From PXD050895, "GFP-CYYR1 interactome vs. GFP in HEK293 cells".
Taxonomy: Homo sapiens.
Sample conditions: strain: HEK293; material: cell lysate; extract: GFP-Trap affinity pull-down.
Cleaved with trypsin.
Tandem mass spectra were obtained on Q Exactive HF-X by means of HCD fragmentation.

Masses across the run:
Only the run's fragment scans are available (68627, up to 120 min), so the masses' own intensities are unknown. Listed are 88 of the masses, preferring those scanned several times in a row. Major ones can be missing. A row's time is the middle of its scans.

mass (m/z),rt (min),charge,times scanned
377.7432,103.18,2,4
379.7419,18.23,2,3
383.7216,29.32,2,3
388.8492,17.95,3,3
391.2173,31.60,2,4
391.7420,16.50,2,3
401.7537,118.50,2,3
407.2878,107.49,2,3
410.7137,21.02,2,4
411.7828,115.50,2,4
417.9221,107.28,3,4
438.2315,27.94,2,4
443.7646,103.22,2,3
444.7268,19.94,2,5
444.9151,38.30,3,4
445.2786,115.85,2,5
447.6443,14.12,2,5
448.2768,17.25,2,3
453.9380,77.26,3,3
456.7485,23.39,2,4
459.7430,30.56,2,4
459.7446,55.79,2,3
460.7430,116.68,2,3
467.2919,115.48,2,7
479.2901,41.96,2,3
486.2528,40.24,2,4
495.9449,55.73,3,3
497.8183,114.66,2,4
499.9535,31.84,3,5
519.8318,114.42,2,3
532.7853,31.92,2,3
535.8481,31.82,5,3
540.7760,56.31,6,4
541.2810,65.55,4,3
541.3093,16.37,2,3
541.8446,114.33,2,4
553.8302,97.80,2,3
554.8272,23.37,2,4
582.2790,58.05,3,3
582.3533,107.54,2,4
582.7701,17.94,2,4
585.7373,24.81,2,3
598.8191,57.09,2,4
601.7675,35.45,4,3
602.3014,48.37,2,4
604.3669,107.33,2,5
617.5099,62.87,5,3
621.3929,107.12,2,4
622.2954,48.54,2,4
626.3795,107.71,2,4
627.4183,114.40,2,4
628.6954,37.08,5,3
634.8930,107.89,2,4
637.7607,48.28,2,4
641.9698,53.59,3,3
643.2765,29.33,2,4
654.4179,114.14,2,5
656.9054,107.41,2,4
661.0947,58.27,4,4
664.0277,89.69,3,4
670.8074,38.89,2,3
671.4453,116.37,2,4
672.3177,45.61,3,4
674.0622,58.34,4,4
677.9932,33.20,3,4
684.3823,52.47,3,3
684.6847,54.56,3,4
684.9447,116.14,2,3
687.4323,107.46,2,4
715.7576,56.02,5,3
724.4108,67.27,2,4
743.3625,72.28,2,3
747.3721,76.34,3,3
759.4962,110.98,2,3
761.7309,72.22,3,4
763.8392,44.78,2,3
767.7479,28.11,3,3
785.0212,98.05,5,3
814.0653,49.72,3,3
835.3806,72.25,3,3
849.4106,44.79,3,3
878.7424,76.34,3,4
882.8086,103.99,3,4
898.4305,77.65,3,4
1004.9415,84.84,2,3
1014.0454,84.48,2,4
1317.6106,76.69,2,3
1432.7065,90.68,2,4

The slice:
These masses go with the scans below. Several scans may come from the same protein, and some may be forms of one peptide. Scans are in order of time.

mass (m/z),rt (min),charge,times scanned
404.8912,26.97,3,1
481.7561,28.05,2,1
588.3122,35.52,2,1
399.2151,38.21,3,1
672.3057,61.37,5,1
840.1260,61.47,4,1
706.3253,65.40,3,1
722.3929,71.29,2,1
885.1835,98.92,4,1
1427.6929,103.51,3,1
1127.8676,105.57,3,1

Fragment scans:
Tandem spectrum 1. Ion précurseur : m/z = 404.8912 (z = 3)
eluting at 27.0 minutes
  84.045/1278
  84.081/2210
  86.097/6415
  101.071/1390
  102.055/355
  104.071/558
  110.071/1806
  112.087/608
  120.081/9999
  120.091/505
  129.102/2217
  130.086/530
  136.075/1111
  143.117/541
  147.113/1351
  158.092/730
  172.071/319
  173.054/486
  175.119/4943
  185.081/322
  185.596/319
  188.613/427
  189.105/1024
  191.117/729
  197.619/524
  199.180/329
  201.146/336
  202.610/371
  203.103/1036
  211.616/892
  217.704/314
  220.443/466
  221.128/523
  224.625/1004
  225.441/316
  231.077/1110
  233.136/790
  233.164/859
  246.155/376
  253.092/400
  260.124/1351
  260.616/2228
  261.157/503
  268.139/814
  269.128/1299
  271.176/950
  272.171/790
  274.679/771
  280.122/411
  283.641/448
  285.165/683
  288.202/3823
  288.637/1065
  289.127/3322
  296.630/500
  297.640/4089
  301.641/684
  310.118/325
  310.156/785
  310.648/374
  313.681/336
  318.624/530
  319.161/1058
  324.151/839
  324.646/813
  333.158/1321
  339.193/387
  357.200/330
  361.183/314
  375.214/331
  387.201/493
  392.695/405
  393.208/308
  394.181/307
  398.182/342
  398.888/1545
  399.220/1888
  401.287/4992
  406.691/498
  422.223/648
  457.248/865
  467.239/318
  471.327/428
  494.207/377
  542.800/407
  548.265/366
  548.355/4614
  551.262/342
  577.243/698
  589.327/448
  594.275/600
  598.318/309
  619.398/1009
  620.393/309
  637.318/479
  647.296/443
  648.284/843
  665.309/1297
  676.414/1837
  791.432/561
Potential peptides:
1. QRHDGAFLIR | 99%
Identified fragments: 175.119 y1 +R, 288.202 y2 +I, 401.287 y3 +L, 201.146 y3++, 548.355 y4 +F, 274.679 y4++, 619.398 y5 +A, 676.414 y6 +G, 791.432 y7 +D, 542.800 y9++ +RH, 285.165 b2 +QR, 422.223 b3 +H, 211.616 b3++, 269.128 b4++ +D, 594.275 b5 +G, 297.640 b5++, 665.309 b6 +A, 333.158 b6++, 406.691 b7++ +F, 158.092 y1-NH3, 271.176 y2-NH3, 268.139 b2-NH3, 202.610 b3-H2O++, 203.103 b3-NH3++, 260.124 b4-H2O++, 260.616 b4-NH3++, 577.243 b5-NH3, 288.637 b5-H2O++, 289.127 b5-NH3++, 647.296 b6-H2O, 648.284 b6-NH3, 324.151 b6-H2O++, 324.646 b6-NH3++, 398.182 b7-NH3++, 101.071 a1, 637.318 a6, 398.888 parent-H2O+++, 399.220 parent-NH3+++, 173.054 internal DG, 233.164 internal FL-CO, 253.092 internal HD, 261.157 internal FL, 84.045 Q-NH3 immonium, 86.097 L/I immonium, 110.071 H immonium, 112.087 R-NH3 immonium, 120.081 F immonium

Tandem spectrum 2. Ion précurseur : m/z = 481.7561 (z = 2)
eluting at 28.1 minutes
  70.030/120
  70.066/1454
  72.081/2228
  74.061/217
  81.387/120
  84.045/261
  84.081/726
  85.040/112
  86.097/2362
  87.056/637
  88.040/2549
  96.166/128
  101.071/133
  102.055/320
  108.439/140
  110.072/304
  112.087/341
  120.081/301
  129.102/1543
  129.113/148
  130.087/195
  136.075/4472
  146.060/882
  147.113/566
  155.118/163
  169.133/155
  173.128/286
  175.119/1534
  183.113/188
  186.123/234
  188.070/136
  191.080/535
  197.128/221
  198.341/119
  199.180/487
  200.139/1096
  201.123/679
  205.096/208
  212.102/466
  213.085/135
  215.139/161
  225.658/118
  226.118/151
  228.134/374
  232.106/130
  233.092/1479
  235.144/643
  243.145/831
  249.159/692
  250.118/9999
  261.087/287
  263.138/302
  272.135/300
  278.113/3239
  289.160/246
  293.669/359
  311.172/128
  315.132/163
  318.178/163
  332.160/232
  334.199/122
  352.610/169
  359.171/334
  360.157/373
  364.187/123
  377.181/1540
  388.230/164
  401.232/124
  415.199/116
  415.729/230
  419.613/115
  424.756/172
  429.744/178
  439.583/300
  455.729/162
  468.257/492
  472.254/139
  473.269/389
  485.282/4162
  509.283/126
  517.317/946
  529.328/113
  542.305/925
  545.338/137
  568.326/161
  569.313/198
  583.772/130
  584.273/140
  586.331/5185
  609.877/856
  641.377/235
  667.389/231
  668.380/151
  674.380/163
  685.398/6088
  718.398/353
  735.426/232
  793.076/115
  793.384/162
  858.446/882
Potential peptides:
1. NYVTPVNR | 99%
Identified fragments: 175.119 y1 +R, 289.160 y2 +N, 388.230 y3 +V, 485.282 y4 +P, 243.145 y4++, 586.331 y5 +T, 293.669 y5++, 685.398 y6 +V, 278.113 b2 +NY, 377.181 b3 +V, 272.135 y2-NH3, 468.257 y4-NH3, 667.389 y6-H2O, 334.199 y6-H2O++, 415.729 y7-H2O++, 261.087 b2-NH3, 359.171 b3-H2O, 360.157 b3-NH3, 87.056 a1, 250.118 a2, 169.133 internal PV-CO, 173.128 internal VT-CO, 183.113 internal VT-H2O, 197.128 internal PV, 201.123 internal VT, 235.144 internal YV-CO, 263.138 internal YV, 311.172 internal PVN, 364.187 internal YVT, 70.066 P immonium, 72.081 V immonium, 74.061 T immonium, 112.087 R-NH3 immonium, 129.113 R immonium, 136.075 Y immonium

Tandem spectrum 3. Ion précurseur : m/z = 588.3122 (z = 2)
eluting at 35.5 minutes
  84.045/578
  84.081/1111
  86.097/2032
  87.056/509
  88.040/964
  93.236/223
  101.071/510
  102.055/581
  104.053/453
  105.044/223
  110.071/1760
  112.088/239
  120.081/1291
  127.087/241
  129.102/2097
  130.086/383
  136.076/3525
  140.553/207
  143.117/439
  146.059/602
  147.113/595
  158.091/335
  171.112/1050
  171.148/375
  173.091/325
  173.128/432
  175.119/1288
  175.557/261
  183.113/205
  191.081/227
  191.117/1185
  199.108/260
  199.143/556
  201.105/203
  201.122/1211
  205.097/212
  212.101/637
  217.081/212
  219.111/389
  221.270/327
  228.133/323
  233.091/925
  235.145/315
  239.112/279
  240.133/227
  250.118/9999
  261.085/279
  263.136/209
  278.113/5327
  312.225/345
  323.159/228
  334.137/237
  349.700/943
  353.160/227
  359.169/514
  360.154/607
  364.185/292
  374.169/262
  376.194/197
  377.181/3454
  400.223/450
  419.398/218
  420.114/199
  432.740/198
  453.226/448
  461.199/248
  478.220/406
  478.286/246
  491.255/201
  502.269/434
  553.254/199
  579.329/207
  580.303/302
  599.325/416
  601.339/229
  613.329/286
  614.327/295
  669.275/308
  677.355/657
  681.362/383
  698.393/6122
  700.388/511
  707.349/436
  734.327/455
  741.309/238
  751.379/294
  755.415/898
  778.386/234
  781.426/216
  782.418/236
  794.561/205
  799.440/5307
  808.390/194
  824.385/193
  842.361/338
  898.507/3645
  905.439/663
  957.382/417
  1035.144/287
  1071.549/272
Compared with scan 2, this peptide measures about 213.11 Da heavier. Shared peaks include scan 2's b2 and b3. Shifted by that mass, divided by the ion's charge: that scan's y2 to 502.269 (y4 here), y3 to 601.339 (y5 here), y4 to 698.393 (y6 here), y4++ to 349.700 (y6++ here), y5 to 799.440 (y7 here).
Potential peptides:
1. NYVTPVNRNV | 99%
Identified fragments: 502.269 y4, 601.339 y5 +V, 698.393 y6 +P, 349.700 y6++, 799.440 y7 +T, 400.223 y7++, 898.507 y8 +V, 278.113 b2 +NY, 377.181 b3 +V, 681.362 y6-NH3, 781.426 y7-H2O, 782.418 y7-NH3, 261.085 b2-NH3, 359.169 b3-H2O, 360.154 b3-NH3, 461.199 b4-NH3, 87.056 a1, 250.118 a2, 171.112 internal TP-CO, 173.128 internal VT-CO, 183.113 internal VT-H2O, 199.108 internal TP, 201.122 internal VT, 235.145 internal YV-CO, 263.136 internal YV, 364.185 internal YVT, 112.088 R-NH3 immonium, 136.076 Y immonium

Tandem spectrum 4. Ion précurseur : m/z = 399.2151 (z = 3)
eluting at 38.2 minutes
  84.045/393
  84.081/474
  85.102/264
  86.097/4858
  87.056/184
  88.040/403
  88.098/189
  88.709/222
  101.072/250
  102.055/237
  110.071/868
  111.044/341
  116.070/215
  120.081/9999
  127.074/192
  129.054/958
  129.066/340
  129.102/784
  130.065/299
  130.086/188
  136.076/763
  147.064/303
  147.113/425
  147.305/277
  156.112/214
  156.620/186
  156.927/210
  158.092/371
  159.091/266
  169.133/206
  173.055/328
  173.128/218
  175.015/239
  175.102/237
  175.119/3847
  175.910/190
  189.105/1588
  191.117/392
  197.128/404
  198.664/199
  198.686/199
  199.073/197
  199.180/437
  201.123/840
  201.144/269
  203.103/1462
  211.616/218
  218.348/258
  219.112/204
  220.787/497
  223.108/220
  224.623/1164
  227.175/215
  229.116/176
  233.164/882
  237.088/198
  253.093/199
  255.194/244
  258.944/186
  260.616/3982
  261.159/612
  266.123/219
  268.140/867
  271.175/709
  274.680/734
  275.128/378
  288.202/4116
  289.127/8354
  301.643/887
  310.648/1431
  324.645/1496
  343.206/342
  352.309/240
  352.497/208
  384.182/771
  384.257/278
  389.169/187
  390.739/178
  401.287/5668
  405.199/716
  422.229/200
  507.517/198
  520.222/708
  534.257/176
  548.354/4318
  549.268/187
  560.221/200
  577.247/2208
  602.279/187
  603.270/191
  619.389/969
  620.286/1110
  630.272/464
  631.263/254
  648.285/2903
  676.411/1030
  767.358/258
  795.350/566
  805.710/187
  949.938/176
Compared with scan 1, this peptide measures about 17.03 Da lighter. Recurring here: scan 1's y1, y2, y3, y3++, y4, y4++, y5 and y6. Shifted by that mass, divided by the ion's charge: scan 1's b2 to 268.140, b3 to 405.199, b3++ to 203.103, b4++ to 260.616, b5 to 577.247.
Potential peptides:
1. (-17.03)-QRHDGAFLIR | 99%
Identified fragments: 175.119 y1 +R, 288.202 y2 +I, 401.287 y3 +L, 201.144 y3++, 548.354 y4 +F, 274.680 y4++, 619.389 y5 +A, 676.411 y6 +G, 268.140 b2 +(-17.03)-QR, 405.199 b3 +H, 203.103 b3++, 520.222 b4 +D, 260.616 b4++, 577.247 b5 +G, 289.127 b5++, 648.285 b6 +A, 324.645 b6++, 795.350 b7 +F, 158.092 y1-NH3, 271.175 y2-NH3, 384.257 y3-NH3, 560.221 b5-NH3, 630.272 b6-H2O, 631.263 b6-NH3, 389.169 b7-H2O++, 84.045 a1, 620.286 a6, 767.358 a7, 129.066 internal GA, 173.055 internal DG, 191.117 internal AF-CO, 199.180 internal LI-CO, 219.112 internal AF, 227.175 internal LI, 233.164 internal FL-CO, 253.093 internal HD, 261.159 internal FL, 86.097 L/I immonium, 88.040 D immonium, 101.072 Q immonium, 110.071 H immonium, 120.081 F immonium

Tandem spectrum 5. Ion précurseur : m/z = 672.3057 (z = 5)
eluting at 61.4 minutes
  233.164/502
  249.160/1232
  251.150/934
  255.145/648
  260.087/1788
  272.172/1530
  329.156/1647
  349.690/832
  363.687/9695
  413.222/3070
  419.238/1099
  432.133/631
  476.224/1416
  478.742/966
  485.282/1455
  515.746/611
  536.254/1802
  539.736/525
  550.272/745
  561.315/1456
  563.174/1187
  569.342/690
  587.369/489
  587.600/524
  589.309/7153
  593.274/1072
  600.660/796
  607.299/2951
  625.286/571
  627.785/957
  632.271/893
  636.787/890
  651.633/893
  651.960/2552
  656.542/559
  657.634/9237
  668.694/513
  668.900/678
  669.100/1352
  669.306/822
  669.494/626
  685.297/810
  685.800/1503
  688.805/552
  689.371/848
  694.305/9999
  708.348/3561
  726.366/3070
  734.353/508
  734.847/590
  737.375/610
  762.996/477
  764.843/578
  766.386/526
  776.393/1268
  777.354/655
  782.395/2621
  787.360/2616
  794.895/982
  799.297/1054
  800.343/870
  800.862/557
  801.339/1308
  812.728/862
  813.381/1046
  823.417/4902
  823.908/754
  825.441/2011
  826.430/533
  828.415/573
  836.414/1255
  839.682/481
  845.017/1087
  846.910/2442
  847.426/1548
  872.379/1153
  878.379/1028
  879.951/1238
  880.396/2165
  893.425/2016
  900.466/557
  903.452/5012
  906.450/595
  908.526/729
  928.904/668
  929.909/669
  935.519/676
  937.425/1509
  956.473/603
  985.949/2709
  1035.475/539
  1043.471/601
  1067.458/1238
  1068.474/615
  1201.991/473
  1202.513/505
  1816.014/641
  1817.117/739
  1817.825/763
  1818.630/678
Potential peptides:
1. RGDFIHVMDNSDPNWWKGACHGQT(-18.01)GM(+15.99)FPR | 65%
2. RGDFIHVMDNSDPNWWKGACH(+15.99)GQT(-18.01)GMFPR | 10%
The site of the modification is ambiguous.
Identified fragments for the leading candidate: 272.172 y2 +PR, 419.238 y3 +F, 1202.513 y11, 787.360 y14++ +WKG, 880.396 y15++ +W, 937.425 y16++ +N, 625.286 y16+++, 1043.471 y18++ +DP, 762.996 y20+++ +NS, 801.339 y21+++ +D, 845.017 y22+++ +M, 329.156 b3 +RGD, 476.224 b4 +F, 589.309 b5 +I, 726.366 b6 +H, 363.687 b6++, 825.441 b7 +V, 413.222 b7++, 956.473 b8 +M, 478.742 b8++, 536.254 b9++ +D, 593.274 b10++ +N, 636.787 b11++ +S, 694.305 b12++ +D, 985.949 b16++, 657.634 b16+++, 777.354 b20+++, 255.145 y2-NH3, 928.904 y16-NH3++, 708.348 b6-H2O, 627.785 b11-H2O++, 685.297 b12-H2O++, 685.800 b12-NH3++, 561.315 a5, 668.694 parent-H2O^5, 668.900 parent-NH3^5, 251.150 internal IH, 432.133 internal DNSD, 669.100 parent-NH3^5 iso1, 669.306 parent-NH3^5 iso2

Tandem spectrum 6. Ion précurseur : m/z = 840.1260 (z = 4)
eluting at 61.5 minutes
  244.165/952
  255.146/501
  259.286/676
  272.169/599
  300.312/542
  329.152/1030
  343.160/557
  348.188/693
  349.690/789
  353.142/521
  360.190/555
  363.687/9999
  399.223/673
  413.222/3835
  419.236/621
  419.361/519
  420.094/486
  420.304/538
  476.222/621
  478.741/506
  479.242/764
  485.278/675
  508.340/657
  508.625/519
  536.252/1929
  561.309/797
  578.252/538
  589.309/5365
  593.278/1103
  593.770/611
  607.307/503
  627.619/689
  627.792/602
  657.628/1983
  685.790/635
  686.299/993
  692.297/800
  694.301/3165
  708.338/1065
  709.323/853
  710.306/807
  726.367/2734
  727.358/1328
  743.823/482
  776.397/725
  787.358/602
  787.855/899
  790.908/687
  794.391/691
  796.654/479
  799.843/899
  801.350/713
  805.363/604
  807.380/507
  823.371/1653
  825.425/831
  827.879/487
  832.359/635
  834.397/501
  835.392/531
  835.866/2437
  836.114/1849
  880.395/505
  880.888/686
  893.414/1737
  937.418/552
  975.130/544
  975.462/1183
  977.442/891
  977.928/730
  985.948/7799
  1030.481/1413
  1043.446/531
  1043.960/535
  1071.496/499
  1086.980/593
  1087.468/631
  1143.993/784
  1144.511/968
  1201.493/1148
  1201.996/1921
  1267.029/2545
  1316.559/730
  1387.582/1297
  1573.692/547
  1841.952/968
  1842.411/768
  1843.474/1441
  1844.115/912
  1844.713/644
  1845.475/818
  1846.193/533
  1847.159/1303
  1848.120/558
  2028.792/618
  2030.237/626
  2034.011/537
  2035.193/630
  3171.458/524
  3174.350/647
Potential peptides:
1. RGDFIHVMDNSDPNWWKGACHGQT(-18.01)GM(+15.99)FPR | 80%
Identified fragments: 272.169 y2 +PR, 419.236 y3 +F, 834.397 y7, 1573.692 y14, 787.358 y14++, 880.395 y15++ +W, 937.418 y16++ +N, 1043.446 y18++ +DP, 1086.980 y19++ +S, 1143.993 y20++ +N, 1201.493 y21++ +D, 801.350 y21+++, 1267.029 y22++ +M, 1316.559 y23++ +V, 329.152 b3 +RGD, 476.222 b4 +F, 589.309 b5 +I, 726.367 b6 +H, 363.687 b6++, 825.425 b7 +V, 413.222 b7++, 478.741 b8++ +M, 1071.496 b9 +D, 536.252 b9++, 593.278 b10++ +N, 1387.582 b12 +SD, 694.301 b12++, 799.843 b14++ +PN, 985.948 b16++ +WW, 657.628 b16+++, 255.146 y2-NH3, 977.442 y17-NH3++, 627.792 b11-H2O++, 685.790 b12-NH3++, 561.309 a5, 835.866 parent-NH3++++, 787.855 y14++ iso1, 836.114 parent-NH3++++ iso1, 1201.996 y21++ iso1

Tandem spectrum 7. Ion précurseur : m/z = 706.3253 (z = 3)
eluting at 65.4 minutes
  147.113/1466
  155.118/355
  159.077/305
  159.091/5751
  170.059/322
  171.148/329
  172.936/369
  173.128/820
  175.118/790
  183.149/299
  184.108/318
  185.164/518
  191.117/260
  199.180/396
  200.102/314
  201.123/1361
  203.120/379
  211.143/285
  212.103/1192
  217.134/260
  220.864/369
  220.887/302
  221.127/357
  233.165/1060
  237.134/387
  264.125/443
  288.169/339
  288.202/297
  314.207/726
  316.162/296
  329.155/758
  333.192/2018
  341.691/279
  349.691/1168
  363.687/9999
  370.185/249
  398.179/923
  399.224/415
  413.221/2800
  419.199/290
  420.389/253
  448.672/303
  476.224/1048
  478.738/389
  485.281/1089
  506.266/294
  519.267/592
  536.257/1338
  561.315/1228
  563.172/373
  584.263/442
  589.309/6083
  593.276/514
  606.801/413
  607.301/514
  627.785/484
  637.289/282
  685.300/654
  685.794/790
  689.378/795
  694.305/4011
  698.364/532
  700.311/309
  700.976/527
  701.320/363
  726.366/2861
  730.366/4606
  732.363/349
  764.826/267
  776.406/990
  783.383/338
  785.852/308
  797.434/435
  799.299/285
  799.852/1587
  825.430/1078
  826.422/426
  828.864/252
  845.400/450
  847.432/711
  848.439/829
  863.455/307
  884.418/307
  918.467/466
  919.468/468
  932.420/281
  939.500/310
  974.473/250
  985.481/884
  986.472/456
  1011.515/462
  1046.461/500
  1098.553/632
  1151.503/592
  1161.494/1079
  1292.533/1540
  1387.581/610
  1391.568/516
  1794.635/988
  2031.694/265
Potential peptides:
1. RGDFIHVMDNSDPNWWK | 99%
Identified fragments: 147.113 y1 +K, 333.192 y2 +W, 519.267 y3 +W, 730.366 y5 +PN, 932.420 y7 +SD, 1046.461 y8 +N, 1161.494 y9 +D, 1292.533 y10 +M, 329.155 b3 +RGD, 476.224 b4 +F, 589.309 b5 +I, 726.366 b6 +H, 363.687 b6++, 825.430 b7 +V, 413.221 b7++, 478.738 b8++ +M, 536.257 b9++ +D, 593.276 b10++ +N, 694.305 b12++ +SD, 799.852 b14++ +PN, 316.162 y2-NH3, 627.785 b11-H2O++, 685.300 b12-H2O++, 685.794 b12-NH3++, 561.315 a5, 797.434 a7, 184.108 internal PN-CO, 212.103 internal PN, 237.134 internal HV, 398.179 internal PNW, 584.263 internal PNWW, 159.091 W immonium

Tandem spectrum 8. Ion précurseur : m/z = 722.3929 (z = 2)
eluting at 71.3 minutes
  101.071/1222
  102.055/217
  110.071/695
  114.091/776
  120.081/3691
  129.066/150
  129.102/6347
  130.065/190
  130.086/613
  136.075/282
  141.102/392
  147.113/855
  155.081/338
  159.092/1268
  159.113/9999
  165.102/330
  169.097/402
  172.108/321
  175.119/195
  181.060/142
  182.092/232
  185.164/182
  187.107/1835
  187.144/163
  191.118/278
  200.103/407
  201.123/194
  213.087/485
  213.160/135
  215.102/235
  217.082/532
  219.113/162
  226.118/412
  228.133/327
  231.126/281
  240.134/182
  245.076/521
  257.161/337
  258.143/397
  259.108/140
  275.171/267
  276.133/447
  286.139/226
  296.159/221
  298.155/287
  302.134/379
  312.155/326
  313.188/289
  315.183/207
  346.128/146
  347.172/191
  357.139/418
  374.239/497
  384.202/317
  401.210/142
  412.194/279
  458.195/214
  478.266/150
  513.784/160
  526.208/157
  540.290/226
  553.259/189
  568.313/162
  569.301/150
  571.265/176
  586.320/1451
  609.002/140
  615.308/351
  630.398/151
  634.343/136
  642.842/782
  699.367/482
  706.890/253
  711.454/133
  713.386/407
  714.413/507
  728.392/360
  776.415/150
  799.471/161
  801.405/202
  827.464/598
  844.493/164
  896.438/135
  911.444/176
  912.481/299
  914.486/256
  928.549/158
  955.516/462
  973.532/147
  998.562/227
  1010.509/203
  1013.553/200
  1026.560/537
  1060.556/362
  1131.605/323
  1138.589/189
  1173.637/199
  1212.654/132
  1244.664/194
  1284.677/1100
Potential peptides:
1. QALASEDVTALLGR | 90%
Identified fragments: 175.119 y1 +R, 630.398 y6, 844.493 y8 +DV, 973.532 y9 +E, 1060.556 y10 +S, 1131.605 y11 +A, 1244.664 y12 +L, 200.103 b2 +QA, 313.188 b3 +L, 1212.654 b12, 711.454 y7-H2O, 827.464 y8-NH3, 955.516 y9-H2O, 478.266 y9-H2O++, 182.092 b2-H2O, 296.159 b3-NH3, 101.071 a1, 172.108 a2, 713.386 parent-H2O++, 102.055 E immonium

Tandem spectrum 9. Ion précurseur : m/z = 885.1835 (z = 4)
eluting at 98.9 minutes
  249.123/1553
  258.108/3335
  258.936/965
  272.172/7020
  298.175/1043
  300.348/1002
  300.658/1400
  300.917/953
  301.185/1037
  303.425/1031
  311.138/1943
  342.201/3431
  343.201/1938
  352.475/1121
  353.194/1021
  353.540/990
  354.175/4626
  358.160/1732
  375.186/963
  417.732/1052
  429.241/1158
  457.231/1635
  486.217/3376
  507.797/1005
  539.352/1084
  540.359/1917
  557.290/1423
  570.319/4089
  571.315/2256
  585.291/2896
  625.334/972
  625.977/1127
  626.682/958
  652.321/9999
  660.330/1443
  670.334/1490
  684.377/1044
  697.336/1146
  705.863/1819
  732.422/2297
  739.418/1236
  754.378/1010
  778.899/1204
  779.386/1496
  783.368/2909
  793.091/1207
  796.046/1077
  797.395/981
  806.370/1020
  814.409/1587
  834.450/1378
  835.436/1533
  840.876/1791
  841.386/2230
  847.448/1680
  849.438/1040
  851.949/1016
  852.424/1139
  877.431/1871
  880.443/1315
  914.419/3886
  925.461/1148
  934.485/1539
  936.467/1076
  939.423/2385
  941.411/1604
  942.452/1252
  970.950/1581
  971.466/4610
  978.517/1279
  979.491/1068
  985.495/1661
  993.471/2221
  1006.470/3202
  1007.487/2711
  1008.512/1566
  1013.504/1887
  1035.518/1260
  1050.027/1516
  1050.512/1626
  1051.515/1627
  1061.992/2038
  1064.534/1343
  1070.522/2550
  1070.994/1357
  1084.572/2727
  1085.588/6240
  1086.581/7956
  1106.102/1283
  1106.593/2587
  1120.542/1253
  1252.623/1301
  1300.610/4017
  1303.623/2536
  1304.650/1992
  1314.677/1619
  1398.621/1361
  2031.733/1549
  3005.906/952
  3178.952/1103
Potential peptides:
1. DIEQVPQQPTYVQALFDFDPQEDGELGFRR | 90%
Identified fragments: 834.450 y7, 417.732 y7++, 1303.623 y11, 652.321 y11++, 783.368 y13++ +FD, 840.876 y14++ +D, 914.419 y15++ +F, 970.950 y16++ +L, 1006.470 y17++ +A, 1070.522 y18++ +Q, 1300.610 y22++, 358.160 b3 +DIE, 486.217 b4 +Q, 585.291 b5 +V, 1035.518 b9, 1061.992 y18-NH3++, 557.290 a5, 354.175 internal PQQ, 660.330 internal PTYVQA

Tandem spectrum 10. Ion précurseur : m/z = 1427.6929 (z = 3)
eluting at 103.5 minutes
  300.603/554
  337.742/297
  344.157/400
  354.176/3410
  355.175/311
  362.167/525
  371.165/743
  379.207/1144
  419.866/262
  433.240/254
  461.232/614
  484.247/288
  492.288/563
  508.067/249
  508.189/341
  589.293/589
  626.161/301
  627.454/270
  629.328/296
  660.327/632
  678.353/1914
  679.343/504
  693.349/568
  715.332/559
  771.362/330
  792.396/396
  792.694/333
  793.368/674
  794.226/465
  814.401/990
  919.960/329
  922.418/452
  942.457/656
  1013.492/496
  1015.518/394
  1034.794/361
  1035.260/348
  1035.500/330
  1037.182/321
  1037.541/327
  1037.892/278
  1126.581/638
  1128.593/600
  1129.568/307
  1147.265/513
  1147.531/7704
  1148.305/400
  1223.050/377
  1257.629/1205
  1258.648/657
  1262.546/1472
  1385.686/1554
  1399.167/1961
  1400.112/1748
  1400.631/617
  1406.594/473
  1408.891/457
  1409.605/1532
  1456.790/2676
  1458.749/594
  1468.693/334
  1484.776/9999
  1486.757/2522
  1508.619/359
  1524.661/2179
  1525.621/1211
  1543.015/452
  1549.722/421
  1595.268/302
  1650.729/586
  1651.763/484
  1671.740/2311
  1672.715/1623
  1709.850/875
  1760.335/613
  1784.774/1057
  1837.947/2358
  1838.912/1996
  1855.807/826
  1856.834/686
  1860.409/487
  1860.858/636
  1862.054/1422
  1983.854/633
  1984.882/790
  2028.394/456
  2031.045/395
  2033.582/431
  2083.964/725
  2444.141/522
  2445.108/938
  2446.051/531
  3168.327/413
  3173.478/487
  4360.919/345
Potential peptides:
1. NQQIFLRDIEQVPQQPTYVQALFDFDPQEDGELGFR | 90%
Identified fragments: 379.207 y3 +GFR, 492.288 y4 +L, 678.353 y6 +GE, 793.368 y7 +D, 922.418 y8 +E, 1147.531 y10 +PQ, 1262.546 y11 +D, 1409.605 y12 +F, 1524.661 y13 +D, 1671.740 y14 +F, 1784.774 y15 +L, 1855.807 y16 +A, 2444.141 y21, 1399.167 y24++ +PQQ, 371.165 b3 +NQQ, 484.247 b4 +I, 1015.518 b8, 1128.593 b9 +I, 1257.629 b10 +E, 629.328 b10++, 1385.686 b11 +Q, 693.349 b11++, 1484.776 b12 +V, 1837.947 b15 +PQQ, 1760.335 y30-H2O++, 1456.790 a12, 344.157 internal PTY-H2O, 354.176 internal PQQ, 362.167 internal PTY, 589.293 internal PTYVQ, 660.327 internal PTYVQA, 715.332 internal PQQPTY

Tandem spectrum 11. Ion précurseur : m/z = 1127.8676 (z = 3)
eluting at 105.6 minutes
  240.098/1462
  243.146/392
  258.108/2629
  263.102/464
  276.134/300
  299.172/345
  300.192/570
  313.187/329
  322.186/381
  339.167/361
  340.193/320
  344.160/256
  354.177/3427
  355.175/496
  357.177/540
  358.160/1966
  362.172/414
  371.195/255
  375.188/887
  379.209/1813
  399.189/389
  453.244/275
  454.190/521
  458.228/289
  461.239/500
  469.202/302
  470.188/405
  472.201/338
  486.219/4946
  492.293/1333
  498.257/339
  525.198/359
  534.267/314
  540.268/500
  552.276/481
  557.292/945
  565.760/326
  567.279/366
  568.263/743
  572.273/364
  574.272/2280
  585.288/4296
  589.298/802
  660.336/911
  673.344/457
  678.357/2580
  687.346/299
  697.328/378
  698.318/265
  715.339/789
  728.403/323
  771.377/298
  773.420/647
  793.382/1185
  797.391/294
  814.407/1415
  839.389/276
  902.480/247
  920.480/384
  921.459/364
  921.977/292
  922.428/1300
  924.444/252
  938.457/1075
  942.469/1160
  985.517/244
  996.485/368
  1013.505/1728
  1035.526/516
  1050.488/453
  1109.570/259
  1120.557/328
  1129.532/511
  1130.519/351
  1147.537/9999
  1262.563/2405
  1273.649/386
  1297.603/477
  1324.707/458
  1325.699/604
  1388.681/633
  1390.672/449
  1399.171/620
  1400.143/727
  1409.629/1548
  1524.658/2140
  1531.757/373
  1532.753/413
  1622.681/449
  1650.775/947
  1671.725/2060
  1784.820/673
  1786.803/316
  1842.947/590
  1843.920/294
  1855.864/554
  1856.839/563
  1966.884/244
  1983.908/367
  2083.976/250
Relative to scan 9, this peptide measures about 156.12 Da lighter. Recurring here: scan 9's b3, b4 and b5. Moved by the same mass, divided by the ion's charge: that scan's y11++ to 574.272 (y10++ here).
Potential peptides:
1. DIEQVPQQPTYVQALFDFDPQEDGELGFR | 99%
Identified fragments: 322.186 y2 +FR, 379.209 y3 +G, 492.293 y4 +L, 678.357 y6 +GE, 793.382 y7 +D, 922.428 y8 +E, 1050.488 y9 +Q, 1147.537 y10 +P, 574.272 y10++, 1262.563 y11 +D, 1409.629 y12 +F, 1524.658 y13 +D, 1671.725 y14 +F, 1784.820 y15 +L, 1855.864 y16 +A, 1983.908 y17 +Q, 358.160 b3 +DIE, 486.219 b4 +Q, 585.288 b5 +V, 938.457 b8 +PQQ, 1129.532 y10-H2O, 1130.519 y10-NH3, 565.760 y10-NH3++, 1966.884 y17-NH3, 567.279 b5-H2O, 568.263 b5-NH3, 458.228 a4, 557.292 a5, 240.098 internal EQ-H2O, 258.108 internal EQ, 263.102 internal FD, 299.172 internal VQA, 313.187 internal QAL, 339.167 internal EQV-H2O, 344.160 internal PTY-H2O, 354.177 internal PQQ, 357.177 internal EQV, 362.172 internal PTY, 371.195 internal IEQ, 453.244 internal QVPQ, 461.239 internal PTYV, 470.188 internal DPQE, 525.198 internal FDFD, 552.276 internal PQQPT, 589.298 internal PTYVQ, 660.336 internal PTYVQA, 715.339 internal PQQPTY

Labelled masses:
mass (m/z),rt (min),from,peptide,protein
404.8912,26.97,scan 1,QRHDGAFLIR,GRB2
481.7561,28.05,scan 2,NYVTPVNR,GRB2
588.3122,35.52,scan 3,NYVTPVNRNV,GRB2
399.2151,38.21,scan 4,(-17.03)-QRHDGAFLIR,GRB2
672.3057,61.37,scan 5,RGDFIHVMDNSDPNWWKGACHGQT(-18.01)GM(+15.99)FPR (uncertain),"GRB2, if the peptide is right"
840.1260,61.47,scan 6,RGDFIHVMDNSDPNWWKGACHGQT(-18.01)GM(+15.99)FPR (uncertain),"GRB2, if the peptide is right"
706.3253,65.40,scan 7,RGDFIHVMDNSDPNWWK,GRB2
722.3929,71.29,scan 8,QALASEDVTALLGR,KDM5C
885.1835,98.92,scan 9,DIEQVPQQPTYVQALFDFDPQEDGELGFRR,GRB2
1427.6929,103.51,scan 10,NQQIFLRDIEQVPQQPTYVQALFDFDPQEDGELGFR,GRB2
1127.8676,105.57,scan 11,DIEQVPQQPTYVQALFDFDPQEDGELGFR,GRB2

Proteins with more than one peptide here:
- Scans 1, 2, 3, 4, 7, 9, 10 and 11: 7 peptides of Growth factor receptor-bound protein 2 (GRB2, P62993). These scans cover residues 77-86, 143-195 and 208-217 of its 217 residues. Scans 5 and 6 may belong here too.